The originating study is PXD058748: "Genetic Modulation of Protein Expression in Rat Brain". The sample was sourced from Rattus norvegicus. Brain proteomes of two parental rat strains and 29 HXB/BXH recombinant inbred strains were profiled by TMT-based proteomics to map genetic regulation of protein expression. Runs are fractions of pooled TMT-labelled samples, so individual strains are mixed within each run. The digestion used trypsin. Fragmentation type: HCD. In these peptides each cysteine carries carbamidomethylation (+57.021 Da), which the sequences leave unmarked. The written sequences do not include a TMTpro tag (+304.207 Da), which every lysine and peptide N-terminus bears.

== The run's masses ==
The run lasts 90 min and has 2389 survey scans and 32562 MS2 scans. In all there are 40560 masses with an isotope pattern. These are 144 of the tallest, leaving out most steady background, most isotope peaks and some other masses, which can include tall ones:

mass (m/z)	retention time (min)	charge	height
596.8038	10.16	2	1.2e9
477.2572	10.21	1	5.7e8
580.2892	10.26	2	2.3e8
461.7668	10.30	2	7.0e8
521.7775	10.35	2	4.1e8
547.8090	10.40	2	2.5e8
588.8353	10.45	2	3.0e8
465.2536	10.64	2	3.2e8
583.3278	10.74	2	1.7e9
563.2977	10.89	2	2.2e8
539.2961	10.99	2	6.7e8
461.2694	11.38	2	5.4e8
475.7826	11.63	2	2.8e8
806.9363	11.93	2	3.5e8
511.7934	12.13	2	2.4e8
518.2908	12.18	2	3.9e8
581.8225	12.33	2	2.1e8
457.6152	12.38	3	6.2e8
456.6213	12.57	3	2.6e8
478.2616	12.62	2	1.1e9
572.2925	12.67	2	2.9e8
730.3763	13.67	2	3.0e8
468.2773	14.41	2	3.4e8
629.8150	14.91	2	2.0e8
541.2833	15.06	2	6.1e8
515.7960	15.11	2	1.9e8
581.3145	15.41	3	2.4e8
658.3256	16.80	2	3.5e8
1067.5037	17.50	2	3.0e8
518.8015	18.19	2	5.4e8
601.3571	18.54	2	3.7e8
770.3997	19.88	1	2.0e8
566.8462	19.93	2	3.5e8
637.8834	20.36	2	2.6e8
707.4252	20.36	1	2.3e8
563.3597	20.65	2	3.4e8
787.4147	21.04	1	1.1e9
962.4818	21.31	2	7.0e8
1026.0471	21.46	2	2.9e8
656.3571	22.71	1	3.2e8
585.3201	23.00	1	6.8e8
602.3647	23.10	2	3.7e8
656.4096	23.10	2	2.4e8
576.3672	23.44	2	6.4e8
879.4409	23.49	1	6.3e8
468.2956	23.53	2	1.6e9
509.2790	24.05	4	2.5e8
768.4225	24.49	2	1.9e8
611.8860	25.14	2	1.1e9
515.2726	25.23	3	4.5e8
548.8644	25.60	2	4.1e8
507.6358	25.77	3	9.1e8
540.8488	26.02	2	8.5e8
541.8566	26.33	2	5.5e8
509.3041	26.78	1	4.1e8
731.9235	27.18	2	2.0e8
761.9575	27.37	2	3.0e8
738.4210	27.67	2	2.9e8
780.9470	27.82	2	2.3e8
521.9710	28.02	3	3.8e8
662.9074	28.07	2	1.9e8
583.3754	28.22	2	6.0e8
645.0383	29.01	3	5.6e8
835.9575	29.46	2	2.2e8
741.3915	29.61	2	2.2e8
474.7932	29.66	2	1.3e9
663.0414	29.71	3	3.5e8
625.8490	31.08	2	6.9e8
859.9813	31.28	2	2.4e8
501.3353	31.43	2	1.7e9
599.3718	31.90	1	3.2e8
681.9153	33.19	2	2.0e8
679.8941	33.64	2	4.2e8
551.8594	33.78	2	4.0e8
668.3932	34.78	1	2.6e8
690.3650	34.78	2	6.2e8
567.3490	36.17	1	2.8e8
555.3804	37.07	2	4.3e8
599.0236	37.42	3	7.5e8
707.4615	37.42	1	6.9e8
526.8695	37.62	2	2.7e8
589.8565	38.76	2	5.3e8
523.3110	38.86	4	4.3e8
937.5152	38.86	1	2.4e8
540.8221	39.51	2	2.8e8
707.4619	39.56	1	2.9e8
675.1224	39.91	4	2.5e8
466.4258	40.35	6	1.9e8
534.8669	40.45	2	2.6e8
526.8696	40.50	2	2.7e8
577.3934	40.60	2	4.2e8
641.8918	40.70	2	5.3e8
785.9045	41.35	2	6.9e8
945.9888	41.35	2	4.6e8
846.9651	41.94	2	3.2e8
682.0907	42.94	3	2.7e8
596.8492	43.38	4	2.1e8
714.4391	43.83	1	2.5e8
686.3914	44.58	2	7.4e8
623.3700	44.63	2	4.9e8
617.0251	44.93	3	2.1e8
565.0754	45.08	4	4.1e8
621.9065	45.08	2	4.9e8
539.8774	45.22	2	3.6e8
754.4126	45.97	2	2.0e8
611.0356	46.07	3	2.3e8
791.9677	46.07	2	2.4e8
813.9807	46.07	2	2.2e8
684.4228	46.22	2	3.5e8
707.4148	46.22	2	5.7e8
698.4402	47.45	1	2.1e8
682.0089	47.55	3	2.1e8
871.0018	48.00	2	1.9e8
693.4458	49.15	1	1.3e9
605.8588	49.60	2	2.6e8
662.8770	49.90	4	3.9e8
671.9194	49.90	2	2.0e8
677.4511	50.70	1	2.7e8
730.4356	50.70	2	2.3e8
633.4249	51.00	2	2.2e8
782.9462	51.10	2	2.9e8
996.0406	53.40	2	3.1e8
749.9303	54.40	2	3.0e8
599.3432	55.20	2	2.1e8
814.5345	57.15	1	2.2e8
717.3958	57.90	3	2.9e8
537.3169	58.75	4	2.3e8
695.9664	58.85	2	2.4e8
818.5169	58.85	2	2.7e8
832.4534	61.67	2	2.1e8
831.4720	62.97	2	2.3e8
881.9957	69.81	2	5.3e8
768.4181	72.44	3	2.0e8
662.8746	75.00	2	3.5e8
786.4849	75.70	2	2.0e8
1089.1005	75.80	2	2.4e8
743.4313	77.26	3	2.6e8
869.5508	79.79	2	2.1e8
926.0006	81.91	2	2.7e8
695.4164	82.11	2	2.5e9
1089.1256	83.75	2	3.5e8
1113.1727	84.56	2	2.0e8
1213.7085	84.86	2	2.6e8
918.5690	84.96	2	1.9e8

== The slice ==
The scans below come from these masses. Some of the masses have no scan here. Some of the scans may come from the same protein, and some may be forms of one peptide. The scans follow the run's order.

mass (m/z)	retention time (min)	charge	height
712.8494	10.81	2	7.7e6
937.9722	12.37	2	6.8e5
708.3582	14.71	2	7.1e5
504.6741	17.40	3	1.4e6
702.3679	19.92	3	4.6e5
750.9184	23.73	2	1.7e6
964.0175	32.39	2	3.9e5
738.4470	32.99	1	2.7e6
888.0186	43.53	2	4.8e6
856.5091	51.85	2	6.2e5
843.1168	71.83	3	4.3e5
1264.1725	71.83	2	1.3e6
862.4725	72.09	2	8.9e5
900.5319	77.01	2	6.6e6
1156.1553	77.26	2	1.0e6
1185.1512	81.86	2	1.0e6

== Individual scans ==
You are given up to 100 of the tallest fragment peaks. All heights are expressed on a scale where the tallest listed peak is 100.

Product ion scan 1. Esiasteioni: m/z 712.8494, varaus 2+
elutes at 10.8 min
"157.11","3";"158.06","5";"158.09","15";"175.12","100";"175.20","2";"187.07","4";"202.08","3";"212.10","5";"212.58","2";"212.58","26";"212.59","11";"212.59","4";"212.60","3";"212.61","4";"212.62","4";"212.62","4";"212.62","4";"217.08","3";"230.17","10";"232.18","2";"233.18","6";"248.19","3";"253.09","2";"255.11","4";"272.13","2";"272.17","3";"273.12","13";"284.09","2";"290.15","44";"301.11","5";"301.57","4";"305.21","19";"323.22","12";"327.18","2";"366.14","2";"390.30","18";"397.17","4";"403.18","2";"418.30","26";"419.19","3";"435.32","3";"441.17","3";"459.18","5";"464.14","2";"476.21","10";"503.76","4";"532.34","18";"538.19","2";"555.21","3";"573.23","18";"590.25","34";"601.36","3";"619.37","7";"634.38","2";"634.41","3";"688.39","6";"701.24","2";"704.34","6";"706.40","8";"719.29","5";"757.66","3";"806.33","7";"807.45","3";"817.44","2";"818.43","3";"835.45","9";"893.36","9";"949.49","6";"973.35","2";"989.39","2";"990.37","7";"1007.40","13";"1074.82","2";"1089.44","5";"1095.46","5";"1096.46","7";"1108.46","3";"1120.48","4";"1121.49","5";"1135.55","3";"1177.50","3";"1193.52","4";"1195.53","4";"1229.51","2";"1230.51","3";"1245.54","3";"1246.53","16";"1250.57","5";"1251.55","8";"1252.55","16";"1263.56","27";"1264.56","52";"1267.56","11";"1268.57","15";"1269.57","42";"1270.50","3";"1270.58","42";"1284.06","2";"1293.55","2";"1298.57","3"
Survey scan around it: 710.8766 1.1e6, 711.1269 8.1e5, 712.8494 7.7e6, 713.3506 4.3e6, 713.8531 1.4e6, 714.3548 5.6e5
Call: LNSSENGEDR
Match probability: 0.99
Peak annotations: 157.11 y1-18 | 158.09 y1-17 | 175.12 y1 | 187.07 internal GE | 202.08 internal NS | 217.08 internal SE | 272.13 y2-18 | 273.12 y2-17 | 290.15 y2 | 301.11 internal ENG | 305.21 tag ion | 390.30 a1 | 418.30 b1 | 419.19 y3 | 459.18 y4-17 | 476.21 y4 | 532.34 b2 | 573.23 y5-17 | 590.25 y5 | 601.36 b3-18 | 619.37 b3 | 688.39 b4-18 | 704.34 precursor-17(2+) | 706.40 b4 | 719.29 y6 | 806.33 y7 | 807.45 a5 | 817.44 b5-18 | 835.45 b5 | 893.36 y8 | 949.49 b6 | 989.39 y9-18 | 990.37 y9-17 | 1007.40 y9 | 1135.55 b8 | 1250.57 b9

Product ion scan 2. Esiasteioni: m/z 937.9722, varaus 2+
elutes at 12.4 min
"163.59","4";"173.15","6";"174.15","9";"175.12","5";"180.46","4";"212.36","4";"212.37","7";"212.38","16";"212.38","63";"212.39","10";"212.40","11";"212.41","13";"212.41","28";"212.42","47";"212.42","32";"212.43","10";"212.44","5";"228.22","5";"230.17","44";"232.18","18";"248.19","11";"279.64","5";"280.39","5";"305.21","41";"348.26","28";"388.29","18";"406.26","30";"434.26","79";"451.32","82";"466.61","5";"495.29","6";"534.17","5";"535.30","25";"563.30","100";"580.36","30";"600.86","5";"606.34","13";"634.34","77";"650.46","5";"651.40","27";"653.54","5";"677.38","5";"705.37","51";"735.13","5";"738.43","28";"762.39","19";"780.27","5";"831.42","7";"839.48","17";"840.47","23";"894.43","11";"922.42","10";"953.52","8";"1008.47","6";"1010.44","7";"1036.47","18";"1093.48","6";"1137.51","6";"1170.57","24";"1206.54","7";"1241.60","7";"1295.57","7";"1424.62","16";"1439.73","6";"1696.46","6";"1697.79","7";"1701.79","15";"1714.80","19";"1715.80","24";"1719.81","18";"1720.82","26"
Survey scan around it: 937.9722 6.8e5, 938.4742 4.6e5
Call: EEAAGCNTSAEK
Match probability: 0.99
Peak annotations: 305.21 tag ion | 406.26 a1 | 434.26 b1 | 451.32 y1 | 535.30 a2 | 563.30 b2 | 580.36 y2 | 606.34 a3 | 634.34 b3 | 651.40 y3 | 677.38 a4 | 705.37 b4 | 738.43 y4 | 762.39 b5 | 839.48 y5 | 894.43 a6 | 922.42 b6 | 953.52 y6 | 1008.47 a7 | 1036.47 b7 | 1137.51 b8 | 1170.57 y8 | 1206.54 b9-18 | 1241.60 y9 | 1295.57 b10 | 1424.62 b11

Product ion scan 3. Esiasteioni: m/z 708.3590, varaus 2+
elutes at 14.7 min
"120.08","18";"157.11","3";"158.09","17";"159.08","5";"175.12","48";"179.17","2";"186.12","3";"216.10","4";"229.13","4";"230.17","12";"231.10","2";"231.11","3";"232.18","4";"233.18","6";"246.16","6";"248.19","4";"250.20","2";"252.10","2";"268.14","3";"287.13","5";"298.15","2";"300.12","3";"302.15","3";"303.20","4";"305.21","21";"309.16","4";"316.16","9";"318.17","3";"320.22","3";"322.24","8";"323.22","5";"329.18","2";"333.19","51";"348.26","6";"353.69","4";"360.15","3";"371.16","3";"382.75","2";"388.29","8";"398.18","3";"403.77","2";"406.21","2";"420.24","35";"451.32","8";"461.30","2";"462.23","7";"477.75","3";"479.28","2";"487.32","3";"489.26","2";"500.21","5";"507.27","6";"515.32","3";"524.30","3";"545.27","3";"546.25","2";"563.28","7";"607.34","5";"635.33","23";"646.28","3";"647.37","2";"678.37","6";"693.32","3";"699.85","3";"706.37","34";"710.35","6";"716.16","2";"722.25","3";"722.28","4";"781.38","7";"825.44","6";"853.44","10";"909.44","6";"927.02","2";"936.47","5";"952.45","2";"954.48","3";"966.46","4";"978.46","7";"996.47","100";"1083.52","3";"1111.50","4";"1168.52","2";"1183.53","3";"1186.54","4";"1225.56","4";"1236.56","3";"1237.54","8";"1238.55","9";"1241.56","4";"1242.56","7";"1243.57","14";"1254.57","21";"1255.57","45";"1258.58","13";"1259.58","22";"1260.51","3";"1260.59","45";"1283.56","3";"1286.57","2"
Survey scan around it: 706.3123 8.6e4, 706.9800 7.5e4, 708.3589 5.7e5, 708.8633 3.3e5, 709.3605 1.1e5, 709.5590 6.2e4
Call: DSQAFTESAR
Match probability: 0.99
Peak annotations: 120.08 F immonium | 157.11 y1-18 | 158.09 y1-17 | 159.08 internal SA | 175.12 y1 | 216.10 internal SQ | 229.13 y2-17 | 231.10 internal TE | 246.16 y2 | 287.13 internal SQA | 305.21 tag ion | 316.16 y3-17 | 333.19 y3 | 420.24 b1 | 462.23 y4 | 479.28 a2 | 489.26 b2-18 | 507.27 b2 | 545.27 y5-18 | 546.25 y5-17 | 563.28 y5 | 607.34 a3 | 635.33 b3 | 678.37 a4 | 693.32 y6-17 | 699.85 precursor-17(2+) | 706.37 b4 | 710.35 y6 | 781.38 y7 | 825.44 a5 | 853.44 b5 | 909.44 y8 | 936.47 b6-18 | 954.48 b6 | 978.46 y9-18 | 996.47 y9 | 1083.52 b7

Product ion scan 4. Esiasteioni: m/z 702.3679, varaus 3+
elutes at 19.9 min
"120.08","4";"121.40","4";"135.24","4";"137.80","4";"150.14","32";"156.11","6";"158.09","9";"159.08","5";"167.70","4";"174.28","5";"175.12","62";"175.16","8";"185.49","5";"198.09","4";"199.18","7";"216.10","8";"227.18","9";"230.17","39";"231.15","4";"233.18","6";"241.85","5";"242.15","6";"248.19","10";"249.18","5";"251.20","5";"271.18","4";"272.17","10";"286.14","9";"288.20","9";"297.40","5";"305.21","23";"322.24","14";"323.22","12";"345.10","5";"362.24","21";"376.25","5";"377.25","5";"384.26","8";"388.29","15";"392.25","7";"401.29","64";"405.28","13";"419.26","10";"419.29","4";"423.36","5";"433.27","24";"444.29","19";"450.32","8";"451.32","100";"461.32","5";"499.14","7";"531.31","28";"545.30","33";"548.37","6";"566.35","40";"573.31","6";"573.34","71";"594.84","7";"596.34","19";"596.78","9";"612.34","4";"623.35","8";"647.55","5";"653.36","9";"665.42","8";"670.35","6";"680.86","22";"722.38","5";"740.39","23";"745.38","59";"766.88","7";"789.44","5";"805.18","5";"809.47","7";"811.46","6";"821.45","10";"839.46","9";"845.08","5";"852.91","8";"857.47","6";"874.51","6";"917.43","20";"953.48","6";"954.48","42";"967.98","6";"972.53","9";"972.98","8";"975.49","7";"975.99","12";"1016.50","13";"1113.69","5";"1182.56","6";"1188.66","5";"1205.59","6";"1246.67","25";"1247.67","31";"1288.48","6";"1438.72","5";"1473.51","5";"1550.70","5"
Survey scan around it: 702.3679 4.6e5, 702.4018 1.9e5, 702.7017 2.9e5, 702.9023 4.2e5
Call: RPSTQSQVGDGDGDLIR
Match probability: 0.99
Peak annotations: 158.09 y1-17 | 175.12 y1 | 271.18 y2-17 | 286.14 internal PST | 288.20 y2 | 305.21 tag ion | 345.10 internal GDGD | 384.26 y3-17 | 401.29 y3 | 461.32 b1 | 545.30 b7(2+) | 573.34 y5 | 594.84 b8(2+) | 623.35 b9(2+) | 670.35 y6-18 | 680.86 b10(2+) | 745.38 y7 | 766.88 b12(2+) | 852.91 b14(2+) | 874.51 b5 | 917.43 y9 | 1016.50 y10 | 1188.66 b8

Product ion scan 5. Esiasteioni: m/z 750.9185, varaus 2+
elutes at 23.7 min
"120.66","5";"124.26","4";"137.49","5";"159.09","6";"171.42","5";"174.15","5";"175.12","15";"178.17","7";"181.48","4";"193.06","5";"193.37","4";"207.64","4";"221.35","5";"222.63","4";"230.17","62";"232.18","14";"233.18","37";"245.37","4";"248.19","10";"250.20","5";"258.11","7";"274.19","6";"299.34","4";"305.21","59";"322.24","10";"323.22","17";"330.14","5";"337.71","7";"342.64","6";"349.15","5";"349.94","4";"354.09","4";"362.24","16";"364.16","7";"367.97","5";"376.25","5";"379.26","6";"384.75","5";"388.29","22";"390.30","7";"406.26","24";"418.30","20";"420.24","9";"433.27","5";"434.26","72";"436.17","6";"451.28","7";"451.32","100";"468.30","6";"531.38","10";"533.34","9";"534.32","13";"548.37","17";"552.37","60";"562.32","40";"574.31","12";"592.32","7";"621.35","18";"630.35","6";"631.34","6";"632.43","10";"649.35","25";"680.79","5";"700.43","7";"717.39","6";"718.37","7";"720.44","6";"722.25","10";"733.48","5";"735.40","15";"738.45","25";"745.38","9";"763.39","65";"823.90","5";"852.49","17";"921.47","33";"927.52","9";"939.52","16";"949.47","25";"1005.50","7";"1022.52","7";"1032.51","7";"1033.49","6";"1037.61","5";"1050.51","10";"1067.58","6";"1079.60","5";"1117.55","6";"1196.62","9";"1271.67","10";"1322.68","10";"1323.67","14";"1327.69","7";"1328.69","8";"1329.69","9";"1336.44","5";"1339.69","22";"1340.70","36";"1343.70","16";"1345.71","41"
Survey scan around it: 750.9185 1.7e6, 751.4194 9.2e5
Call: EQSNWTK
Match probability: 0.99
Peak annotations: 159.09 W immonium | 305.21 tag ion | 330.14 internal QSN | 406.26 a1 | 434.26 b1 | 451.32 y1 | 534.32 a2 | 552.37 y2 | 562.32 b2 | 621.35 a3 | 631.34 b3-18 | 649.35 b3 | 720.44 y3-18 | 735.40 a4 | 738.45 y3 | 745.38 b4-18 | 763.39 b4 | 852.49 y4 | 921.47 a5 | 939.52 y5 | 949.47 b5 | 1022.52 a6 | 1032.51 b6-18 | 1033.49 b6-17 | 1050.51 b6 | 1067.58 y6

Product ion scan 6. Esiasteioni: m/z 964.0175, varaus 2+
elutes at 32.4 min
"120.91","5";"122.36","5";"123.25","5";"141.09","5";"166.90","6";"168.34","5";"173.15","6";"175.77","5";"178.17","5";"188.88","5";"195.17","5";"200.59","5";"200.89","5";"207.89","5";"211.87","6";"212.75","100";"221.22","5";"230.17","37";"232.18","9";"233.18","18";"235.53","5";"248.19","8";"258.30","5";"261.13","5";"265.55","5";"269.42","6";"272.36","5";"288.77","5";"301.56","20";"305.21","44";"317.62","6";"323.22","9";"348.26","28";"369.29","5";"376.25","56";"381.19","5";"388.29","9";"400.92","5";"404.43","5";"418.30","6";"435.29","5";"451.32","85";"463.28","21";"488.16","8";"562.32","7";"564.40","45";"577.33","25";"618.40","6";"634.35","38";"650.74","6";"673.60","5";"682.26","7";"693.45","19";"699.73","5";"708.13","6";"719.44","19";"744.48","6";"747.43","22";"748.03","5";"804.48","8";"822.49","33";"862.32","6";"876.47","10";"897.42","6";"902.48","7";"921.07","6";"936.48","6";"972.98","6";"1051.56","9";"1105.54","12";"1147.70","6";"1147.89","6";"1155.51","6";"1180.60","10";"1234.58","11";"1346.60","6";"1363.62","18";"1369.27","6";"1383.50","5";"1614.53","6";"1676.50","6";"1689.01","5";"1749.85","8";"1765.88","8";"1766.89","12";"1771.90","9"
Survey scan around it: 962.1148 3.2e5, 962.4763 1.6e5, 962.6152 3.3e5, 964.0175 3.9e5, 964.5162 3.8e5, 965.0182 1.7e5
Call: ASNGIENDEEIK
Match probability: 0.99
Peak annotations: 305.21 tag ion | 348.26 a1 | 376.25 b1 | 435.29 a2 | 451.32 y1 | 463.28 b2 | 488.16 internal ENDE | 564.40 y2 | 577.33 b3 | 634.35 b4 | 693.45 y3 | 719.44 a5 | 747.43 b5 | 804.48 y4-18 | 822.49 y4 | 876.47 b6 | 1051.56 y6 | 1105.54 b8 | 1180.60 y7 | 1234.58 b9 | 1346.60 b10-17 | 1363.62 b10

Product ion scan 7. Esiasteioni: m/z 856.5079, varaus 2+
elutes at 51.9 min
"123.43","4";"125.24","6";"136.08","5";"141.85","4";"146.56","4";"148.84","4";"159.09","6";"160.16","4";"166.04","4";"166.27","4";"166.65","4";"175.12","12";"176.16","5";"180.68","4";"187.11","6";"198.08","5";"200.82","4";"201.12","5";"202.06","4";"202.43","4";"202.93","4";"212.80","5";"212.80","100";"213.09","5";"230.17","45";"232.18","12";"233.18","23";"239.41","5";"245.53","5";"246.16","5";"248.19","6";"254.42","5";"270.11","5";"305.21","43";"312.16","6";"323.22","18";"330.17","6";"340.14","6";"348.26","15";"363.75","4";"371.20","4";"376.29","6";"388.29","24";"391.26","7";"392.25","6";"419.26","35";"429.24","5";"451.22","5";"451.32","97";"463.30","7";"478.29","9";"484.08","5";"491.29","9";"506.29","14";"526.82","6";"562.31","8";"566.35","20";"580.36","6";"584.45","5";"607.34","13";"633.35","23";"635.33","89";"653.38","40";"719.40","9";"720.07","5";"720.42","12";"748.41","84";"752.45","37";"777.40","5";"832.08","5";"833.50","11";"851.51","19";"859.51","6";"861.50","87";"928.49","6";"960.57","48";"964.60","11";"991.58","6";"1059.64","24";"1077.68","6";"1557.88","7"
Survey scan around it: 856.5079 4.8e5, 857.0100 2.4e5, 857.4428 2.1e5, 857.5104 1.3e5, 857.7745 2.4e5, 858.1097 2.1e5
Call: NSELLVVSDK
Match probability: 0.99
Peak annotations: 187.11 internal VS | 305.21 tag ion | 312.16 internal SEL-18 | 330.17 internal SEL | 391.26 a1 | 419.26 b1 | 451.32 y1 | 478.29 a2 | 506.29 b2 | 566.35 y2 | 607.34 a3 | 635.33 b3 | 653.38 y3 | 720.42 a4 | 748.41 b4 | 752.45 y4 | 833.50 y5-18 | 851.51 y5 | 861.50 b5 | 960.57 b6 | 964.60 y6 | 1059.64 b7 | 1077.68 y7

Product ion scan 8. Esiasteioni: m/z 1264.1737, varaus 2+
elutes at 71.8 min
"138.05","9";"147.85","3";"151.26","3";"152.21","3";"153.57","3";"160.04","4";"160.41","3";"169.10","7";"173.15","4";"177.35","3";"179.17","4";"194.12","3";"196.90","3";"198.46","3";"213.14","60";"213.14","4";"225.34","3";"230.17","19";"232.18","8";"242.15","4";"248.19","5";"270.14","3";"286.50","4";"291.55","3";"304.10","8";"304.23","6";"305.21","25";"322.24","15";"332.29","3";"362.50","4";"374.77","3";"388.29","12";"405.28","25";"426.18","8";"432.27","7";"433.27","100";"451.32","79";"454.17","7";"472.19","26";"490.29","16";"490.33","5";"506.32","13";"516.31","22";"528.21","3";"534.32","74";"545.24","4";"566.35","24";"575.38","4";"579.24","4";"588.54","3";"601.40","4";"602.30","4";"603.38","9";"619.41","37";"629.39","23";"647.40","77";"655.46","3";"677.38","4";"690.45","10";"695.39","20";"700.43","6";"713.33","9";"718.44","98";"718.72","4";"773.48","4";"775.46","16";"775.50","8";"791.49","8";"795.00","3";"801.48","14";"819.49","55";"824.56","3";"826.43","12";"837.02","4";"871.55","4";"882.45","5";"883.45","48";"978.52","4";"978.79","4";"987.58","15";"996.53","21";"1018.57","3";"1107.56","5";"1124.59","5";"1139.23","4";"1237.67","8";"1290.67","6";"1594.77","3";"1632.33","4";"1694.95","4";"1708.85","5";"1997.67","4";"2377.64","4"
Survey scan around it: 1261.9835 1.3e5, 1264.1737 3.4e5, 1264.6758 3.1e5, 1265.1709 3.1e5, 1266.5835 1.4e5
Call: QTLATPAMGDIQIGMEDK
Match probability: 0.99
Peak annotations: 169.10 internal PA | 242.15 internal IQ | 270.14 internal ATP | 304.10 internal MGD | 305.21 tag ion | 405.28 a1 | 433.27 b1 | 451.32 y1 | 472.19 internal PAMGD | 506.32 a2 | 516.31 b2-18 | 534.32 b2 | 566.35 y2 | 619.41 a3 | 629.39 b3-18 | 647.40 b3 | 677.38 y3-18 | 690.45 a4 | 695.39 y3 | 700.43 b4-18 | 718.44 b4 | 791.49 a5 | 801.48 b5-18 | 819.49 b5 | 826.43 y4 | 883.45 y5 | 978.52 y6-18 | 987.58 b7 | 996.53 y6 | 1107.56 y7-17 | 1124.59 y7 | 1237.67 y8 | 1290.67 b10 | 1594.77 y12-17 | 1708.85 y13

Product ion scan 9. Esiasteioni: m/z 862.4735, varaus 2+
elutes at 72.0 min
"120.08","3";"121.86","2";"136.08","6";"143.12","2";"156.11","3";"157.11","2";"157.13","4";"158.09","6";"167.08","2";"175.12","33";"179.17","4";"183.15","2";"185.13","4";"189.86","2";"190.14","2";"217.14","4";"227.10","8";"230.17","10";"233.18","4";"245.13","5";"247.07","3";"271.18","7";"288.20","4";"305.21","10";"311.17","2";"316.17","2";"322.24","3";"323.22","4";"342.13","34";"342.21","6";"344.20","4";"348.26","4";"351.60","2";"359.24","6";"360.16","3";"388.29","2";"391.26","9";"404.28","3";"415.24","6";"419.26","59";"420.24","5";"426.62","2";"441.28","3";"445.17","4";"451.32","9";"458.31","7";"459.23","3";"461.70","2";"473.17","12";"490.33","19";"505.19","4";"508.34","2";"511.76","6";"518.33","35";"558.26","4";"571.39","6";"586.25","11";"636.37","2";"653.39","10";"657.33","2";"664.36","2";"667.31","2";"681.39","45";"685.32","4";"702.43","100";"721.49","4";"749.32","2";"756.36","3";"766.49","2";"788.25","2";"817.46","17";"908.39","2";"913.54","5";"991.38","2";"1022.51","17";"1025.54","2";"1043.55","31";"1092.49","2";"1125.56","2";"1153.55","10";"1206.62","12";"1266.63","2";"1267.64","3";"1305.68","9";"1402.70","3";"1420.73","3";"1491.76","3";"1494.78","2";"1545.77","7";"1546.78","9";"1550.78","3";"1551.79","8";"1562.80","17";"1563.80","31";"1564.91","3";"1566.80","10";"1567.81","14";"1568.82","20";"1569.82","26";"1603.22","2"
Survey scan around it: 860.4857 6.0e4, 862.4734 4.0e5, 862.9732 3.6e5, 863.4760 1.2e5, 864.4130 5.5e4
Call: NVYPEDMIVALR
Match probability: 0.99
Peak annotations: 136.08 Y immonium | 157.11 y1-18 | 157.13 internal AL-28 | 158.09 y1-17 | 175.12 y1 | 185.13 internal AL | 217.14 internal MI-28 | 227.10 internal PE | 245.13 internal MI | 247.07 internal DM | 271.18 y2-17 | 288.20 y2 | 305.21 tag ion | 342.13 internal PED | 342.21 y3-17 | 344.20 internal MIV | 359.24 y3 | 360.16 internal DMI | 391.26 a1 | 415.24 internal MIVA | 419.26 b1 | 441.28 y4-17 | 458.31 y4 | 459.23 internal DMIV | 473.17 internal PEDM | 490.33 a2 | 505.19 internal YPED | 518.33 b2 | 571.39 y5 | 586.25 internal PEDMI | 653.39 a3 | 664.36 b3-17 | 681.39 b3 | 685.32 internal PEDMIV | 702.43 y6 | 817.46 y7 | 1022.51 b6 | 1025.54 y9-18 | 1043.55 y9 | 1125.56 a7 | 1153.55 b7 | 1206.62 y10 | 1266.63 b8 | 1267.64 b8 iso1 | 1305.68 y11

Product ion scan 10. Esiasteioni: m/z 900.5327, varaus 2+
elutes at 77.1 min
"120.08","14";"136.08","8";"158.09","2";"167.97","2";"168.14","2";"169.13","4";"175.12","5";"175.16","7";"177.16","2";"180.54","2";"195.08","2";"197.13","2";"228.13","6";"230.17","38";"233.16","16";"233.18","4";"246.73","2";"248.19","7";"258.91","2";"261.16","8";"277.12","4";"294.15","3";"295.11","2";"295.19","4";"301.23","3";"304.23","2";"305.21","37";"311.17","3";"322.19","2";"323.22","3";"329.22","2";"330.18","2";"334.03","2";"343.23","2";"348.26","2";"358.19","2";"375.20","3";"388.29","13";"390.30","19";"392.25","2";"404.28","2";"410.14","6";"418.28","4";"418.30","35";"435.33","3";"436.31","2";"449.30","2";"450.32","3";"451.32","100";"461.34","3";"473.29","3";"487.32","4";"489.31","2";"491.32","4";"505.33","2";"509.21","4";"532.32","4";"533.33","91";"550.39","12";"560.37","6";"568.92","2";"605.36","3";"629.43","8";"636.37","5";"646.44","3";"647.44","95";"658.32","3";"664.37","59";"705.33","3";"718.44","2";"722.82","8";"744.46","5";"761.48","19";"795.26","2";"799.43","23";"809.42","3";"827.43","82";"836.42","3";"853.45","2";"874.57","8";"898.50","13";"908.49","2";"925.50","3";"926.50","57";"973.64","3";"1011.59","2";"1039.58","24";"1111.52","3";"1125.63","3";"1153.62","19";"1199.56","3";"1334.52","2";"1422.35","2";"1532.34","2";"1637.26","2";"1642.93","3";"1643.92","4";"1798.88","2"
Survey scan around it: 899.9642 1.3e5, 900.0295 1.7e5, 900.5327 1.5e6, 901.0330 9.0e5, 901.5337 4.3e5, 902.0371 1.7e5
Call: LDMYVLNPVK
Match probability: 0.99
Peak annotations: 136.08 Y immonium | 169.13 internal PV-28 | 197.13 internal PV | 228.13 internal LN | 295.11 internal MY | 305.21 tag ion | 311.17 internal NPV | 390.30 a1 | 410.14 internal DMY | 418.30 b1 | 451.32 y1 | 487.32 y6(2+) | 505.33 a2 | 509.21 internal DMYV | 533.33 b2 | 550.39 y2 | 629.43 y3-18 | 636.37 a3 | 647.44 y3 | 664.37 b3 | 744.46 y4-17 | 761.48 y4 | 799.43 a4 | 809.42 b4-18 | 827.43 b4 | 874.57 y5 | 898.50 a5 | 908.49 b5-18 | 926.50 b5 | 973.64 y6 | 1011.59 a6 | 1039.58 b6 | 1125.63 a7 | 1153.62 b7

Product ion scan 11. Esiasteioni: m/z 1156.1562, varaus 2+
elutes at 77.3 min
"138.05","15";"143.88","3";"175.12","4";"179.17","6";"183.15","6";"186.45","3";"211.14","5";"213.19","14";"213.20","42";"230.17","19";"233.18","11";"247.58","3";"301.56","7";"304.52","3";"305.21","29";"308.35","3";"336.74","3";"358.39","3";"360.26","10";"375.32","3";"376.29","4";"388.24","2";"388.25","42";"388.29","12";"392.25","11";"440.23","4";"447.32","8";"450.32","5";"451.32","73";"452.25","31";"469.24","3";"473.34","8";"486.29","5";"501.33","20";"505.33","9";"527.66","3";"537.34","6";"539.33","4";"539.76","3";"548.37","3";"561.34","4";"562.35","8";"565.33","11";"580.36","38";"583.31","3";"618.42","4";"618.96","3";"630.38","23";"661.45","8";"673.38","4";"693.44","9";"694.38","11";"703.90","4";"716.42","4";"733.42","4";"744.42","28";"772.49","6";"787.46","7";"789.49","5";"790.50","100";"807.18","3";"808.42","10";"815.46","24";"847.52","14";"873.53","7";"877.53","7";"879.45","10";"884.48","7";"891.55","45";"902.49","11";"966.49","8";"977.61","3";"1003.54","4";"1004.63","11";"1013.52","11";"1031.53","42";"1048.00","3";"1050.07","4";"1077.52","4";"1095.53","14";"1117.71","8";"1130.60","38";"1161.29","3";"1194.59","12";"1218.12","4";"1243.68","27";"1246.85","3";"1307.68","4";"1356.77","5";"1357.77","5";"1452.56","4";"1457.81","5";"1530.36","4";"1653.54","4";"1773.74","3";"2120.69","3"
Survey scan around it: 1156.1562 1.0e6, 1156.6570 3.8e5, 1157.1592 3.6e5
Call: M(ox)IENASEVLITPLEK
Match probability: 0.99
Peak annotations: 305.21 tag ion | 451.32 y1 | 452.25 b1 | 501.33 b2-64 | 537.34 a2 | 562.35 y2-18 | 565.33 b2 | 580.36 y2 | 630.38 b3-64 | 693.44 y3 | 694.38 b3 | 744.42 b4-64 | 772.49 y4-18 | 790.50 y4 | 808.42 b4 | 815.46 b5-64 | 873.53 y5-18 | 879.45 b5 | 891.55 y5 | 902.49 b6-64 | 966.49 b6 | 1004.63 y6 | 1031.53 b7-64 | 1077.52 b7-18 | 1095.53 b7 | 1117.71 y7 | 1130.60 b8-64 | 1194.59 b8 | 1243.68 b9-64 | 1307.68 b9 | 1356.77 b10-64 | 1357.77 b10-64 iso1 | 1457.81 b11-64

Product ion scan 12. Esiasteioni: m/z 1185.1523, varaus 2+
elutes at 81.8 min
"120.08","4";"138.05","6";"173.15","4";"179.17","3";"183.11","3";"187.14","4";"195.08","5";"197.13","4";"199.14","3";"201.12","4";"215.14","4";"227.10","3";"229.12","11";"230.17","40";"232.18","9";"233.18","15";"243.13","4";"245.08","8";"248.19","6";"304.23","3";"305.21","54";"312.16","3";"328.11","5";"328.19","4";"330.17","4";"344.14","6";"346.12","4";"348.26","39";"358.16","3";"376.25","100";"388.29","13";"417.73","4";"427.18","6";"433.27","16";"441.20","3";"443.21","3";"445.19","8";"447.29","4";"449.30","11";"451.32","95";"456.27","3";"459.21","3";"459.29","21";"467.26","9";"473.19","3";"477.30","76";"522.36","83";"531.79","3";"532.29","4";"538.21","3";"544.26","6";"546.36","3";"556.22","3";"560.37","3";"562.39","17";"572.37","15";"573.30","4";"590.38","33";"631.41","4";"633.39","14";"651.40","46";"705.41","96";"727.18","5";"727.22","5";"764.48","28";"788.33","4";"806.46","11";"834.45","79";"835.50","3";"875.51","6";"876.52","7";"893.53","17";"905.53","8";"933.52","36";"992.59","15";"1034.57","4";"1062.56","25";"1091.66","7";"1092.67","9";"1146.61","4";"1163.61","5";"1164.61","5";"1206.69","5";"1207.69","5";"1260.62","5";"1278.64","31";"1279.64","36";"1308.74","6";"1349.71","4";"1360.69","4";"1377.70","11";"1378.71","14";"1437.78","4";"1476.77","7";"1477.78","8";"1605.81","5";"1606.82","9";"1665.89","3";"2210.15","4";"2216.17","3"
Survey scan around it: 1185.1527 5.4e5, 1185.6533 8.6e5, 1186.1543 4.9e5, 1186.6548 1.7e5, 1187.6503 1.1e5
Call: ATIDEVETDVVEIEAK
Match probability: 0.99
Peak annotations: 187.14 internal TI-28 | 197.13 internal TI-18 | 199.14 internal VV | 201.12 internal ID-28 | 215.14 internal TI | 229.12 internal ID | 243.13 internal EI | 245.08 internal DE | 305.21 tag ion | 312.16 internal TID-18 | 328.11 internal ETD-18 | 328.19 internal VVE | 330.17 internal TID | 344.14 internal DEV | 346.12 internal ETD | 348.26 a1 | 358.16 internal IDE | 376.25 b1 | 443.21 internal DVVE | 445.19 internal VETD | 449.30 a2 | 451.32 y1 | 459.21 internal TIDE | 459.29 b2-18 | 473.19 internal DEVE | 477.30 b2 | 522.36 y2 | 562.39 a3 | 572.37 b3-18 | 590.38 b3 | 633.39 y3-18 | 651.40 y3 | 705.41 b4 | 764.48 y4 | 806.46 a5 | 834.45 b5 | 875.51 y5-18 | 893.53 y5 | 905.53 a6 | 933.52 b6 | 992.59 y6 | 1034.57 a7 | 1062.56 b7 | 1091.66 y7 | 1092.67 y7 iso1 | 1163.61 b8 | 1164.61 b8 iso1 | 1206.69 y8 | 1207.69 y8 iso1 | 1260.62 b9-18 | 1278.64 b9 | 1279.64 b9 iso1 | 1349.71 a10 | 1377.70 b10 | 1378.71 b10 iso1 | 1476.77 b11 | 1477.78 b11 iso1 | 1605.81 b12 | 1606.82 b12 iso1

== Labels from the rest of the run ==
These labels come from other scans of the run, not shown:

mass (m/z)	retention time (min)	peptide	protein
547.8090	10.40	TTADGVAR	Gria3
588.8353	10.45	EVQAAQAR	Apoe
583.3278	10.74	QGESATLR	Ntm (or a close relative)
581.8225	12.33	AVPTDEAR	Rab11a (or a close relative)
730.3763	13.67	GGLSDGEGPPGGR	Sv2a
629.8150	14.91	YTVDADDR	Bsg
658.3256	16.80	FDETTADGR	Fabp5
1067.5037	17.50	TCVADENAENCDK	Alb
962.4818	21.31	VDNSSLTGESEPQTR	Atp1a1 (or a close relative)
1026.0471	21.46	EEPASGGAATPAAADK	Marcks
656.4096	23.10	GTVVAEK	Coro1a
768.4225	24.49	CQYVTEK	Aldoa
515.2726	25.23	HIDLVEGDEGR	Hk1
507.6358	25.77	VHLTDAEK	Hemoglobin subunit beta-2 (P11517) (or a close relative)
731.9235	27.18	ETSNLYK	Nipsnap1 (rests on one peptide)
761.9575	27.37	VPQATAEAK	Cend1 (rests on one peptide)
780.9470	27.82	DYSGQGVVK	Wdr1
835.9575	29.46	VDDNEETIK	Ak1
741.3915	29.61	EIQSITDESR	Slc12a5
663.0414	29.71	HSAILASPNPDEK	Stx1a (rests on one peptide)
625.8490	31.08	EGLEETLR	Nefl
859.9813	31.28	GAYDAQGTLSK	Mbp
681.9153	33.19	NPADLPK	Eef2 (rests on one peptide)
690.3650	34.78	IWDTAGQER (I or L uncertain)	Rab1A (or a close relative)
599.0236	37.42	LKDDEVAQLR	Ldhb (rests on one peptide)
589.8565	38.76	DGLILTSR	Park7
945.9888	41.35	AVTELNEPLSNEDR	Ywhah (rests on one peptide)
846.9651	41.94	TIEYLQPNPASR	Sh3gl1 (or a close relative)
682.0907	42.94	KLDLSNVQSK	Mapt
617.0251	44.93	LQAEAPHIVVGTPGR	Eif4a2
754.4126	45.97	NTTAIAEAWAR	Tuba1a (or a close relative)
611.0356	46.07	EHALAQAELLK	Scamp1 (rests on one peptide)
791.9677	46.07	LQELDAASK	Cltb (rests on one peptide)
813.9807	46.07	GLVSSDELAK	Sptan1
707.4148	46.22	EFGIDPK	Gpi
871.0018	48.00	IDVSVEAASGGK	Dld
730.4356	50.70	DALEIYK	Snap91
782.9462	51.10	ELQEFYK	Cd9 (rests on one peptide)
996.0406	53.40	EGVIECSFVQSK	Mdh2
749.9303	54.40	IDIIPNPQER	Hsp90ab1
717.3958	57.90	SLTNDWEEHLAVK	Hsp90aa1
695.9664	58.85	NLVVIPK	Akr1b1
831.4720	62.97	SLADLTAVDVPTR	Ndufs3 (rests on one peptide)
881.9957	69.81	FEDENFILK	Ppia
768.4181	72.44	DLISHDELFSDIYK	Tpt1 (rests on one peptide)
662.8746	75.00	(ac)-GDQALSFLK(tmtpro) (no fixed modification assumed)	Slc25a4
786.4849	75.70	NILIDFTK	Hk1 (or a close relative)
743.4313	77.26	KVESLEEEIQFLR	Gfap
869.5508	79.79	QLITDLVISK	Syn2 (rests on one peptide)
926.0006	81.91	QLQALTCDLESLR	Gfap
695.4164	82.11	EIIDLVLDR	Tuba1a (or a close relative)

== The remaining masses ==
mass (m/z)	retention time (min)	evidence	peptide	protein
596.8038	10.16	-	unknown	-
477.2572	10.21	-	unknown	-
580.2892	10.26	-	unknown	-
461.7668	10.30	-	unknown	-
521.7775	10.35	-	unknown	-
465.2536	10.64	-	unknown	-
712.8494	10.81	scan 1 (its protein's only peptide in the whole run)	LNSSENGEDR	Rsrc2 (rests on one peptide)
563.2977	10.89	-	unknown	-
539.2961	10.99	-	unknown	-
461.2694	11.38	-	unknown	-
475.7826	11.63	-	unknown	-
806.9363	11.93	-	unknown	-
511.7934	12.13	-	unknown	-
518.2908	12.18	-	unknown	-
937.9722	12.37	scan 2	EEAAGCNTSAEK	Map1a
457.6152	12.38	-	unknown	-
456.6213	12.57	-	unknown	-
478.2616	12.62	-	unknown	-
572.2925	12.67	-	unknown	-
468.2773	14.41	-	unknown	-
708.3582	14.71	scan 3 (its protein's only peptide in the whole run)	DSQAFTESAR	Mcm3ap (rests on one peptide)
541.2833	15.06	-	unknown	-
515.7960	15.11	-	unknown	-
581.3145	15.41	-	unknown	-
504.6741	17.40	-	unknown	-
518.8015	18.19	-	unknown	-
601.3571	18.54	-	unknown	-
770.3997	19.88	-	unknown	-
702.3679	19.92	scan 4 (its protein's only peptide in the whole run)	RPSTQSQVGDGDGDLIR	Rab36 (rests on one peptide)
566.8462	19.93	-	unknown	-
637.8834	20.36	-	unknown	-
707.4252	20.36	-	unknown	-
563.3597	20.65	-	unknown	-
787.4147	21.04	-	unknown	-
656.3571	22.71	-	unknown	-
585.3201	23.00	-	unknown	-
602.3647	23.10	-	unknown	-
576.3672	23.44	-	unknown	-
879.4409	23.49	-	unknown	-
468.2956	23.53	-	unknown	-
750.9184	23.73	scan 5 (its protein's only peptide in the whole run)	EQSNWTK	Xrn1 (rests on one peptide)
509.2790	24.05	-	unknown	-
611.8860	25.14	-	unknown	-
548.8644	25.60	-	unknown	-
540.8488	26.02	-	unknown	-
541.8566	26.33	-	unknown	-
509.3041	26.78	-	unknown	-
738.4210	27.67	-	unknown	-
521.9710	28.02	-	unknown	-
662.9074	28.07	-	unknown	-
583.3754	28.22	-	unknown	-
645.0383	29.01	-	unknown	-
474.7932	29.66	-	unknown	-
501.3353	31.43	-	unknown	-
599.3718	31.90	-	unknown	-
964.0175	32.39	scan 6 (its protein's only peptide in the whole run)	ASNGIENDEEIK	Myt1l (rests on one peptide)
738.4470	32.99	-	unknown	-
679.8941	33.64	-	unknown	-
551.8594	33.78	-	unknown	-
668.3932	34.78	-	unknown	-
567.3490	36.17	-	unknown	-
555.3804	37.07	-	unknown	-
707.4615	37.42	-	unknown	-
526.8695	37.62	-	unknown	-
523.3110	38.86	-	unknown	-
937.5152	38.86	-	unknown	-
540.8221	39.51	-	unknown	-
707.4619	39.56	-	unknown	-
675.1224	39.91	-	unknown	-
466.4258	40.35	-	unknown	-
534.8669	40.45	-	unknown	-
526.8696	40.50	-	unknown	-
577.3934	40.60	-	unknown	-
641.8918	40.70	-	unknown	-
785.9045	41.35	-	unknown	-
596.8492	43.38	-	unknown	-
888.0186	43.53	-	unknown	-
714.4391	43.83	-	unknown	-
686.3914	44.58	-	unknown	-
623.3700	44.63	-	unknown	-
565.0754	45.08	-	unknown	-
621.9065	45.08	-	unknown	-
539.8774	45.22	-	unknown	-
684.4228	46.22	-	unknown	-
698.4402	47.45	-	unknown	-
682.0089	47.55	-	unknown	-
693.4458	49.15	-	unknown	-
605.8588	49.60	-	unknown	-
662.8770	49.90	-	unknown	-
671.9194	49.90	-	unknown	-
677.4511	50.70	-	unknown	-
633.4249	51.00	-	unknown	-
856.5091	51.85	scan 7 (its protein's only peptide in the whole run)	NSELLVVSDK	Nop14 (rests on one peptide)
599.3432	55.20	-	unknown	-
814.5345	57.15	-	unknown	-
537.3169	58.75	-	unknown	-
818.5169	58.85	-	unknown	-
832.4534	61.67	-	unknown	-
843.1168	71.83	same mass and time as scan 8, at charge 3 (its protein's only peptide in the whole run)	QTLATPAMGDIQIGMEDK	Rims1 (rests on one peptide)
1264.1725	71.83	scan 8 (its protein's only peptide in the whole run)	QTLATPAMGDIQIGMEDK	Rims1 (rests on one peptide)
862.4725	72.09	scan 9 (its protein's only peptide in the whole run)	NVYPEDMIVALR	Rprd2 (rests on one peptide)
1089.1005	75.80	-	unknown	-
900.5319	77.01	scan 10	LDMYVLNPVK	Map1a
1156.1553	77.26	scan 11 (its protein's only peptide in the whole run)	M(ox)IENASEVLITPLEK	Arhgap26 (rests on one peptide)
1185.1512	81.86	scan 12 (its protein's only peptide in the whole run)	ATIDEVETDVVEIEAK	Acap3 (rests on one peptide)
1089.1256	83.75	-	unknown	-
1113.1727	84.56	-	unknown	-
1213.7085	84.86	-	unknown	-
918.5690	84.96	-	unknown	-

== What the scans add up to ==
- Scans 2 and 10: 2 peptides of Microtubule-associated protein 1A (Map1a, P34926). These scans cover residues 198-207 and 1970-1981 of its 2774 residues.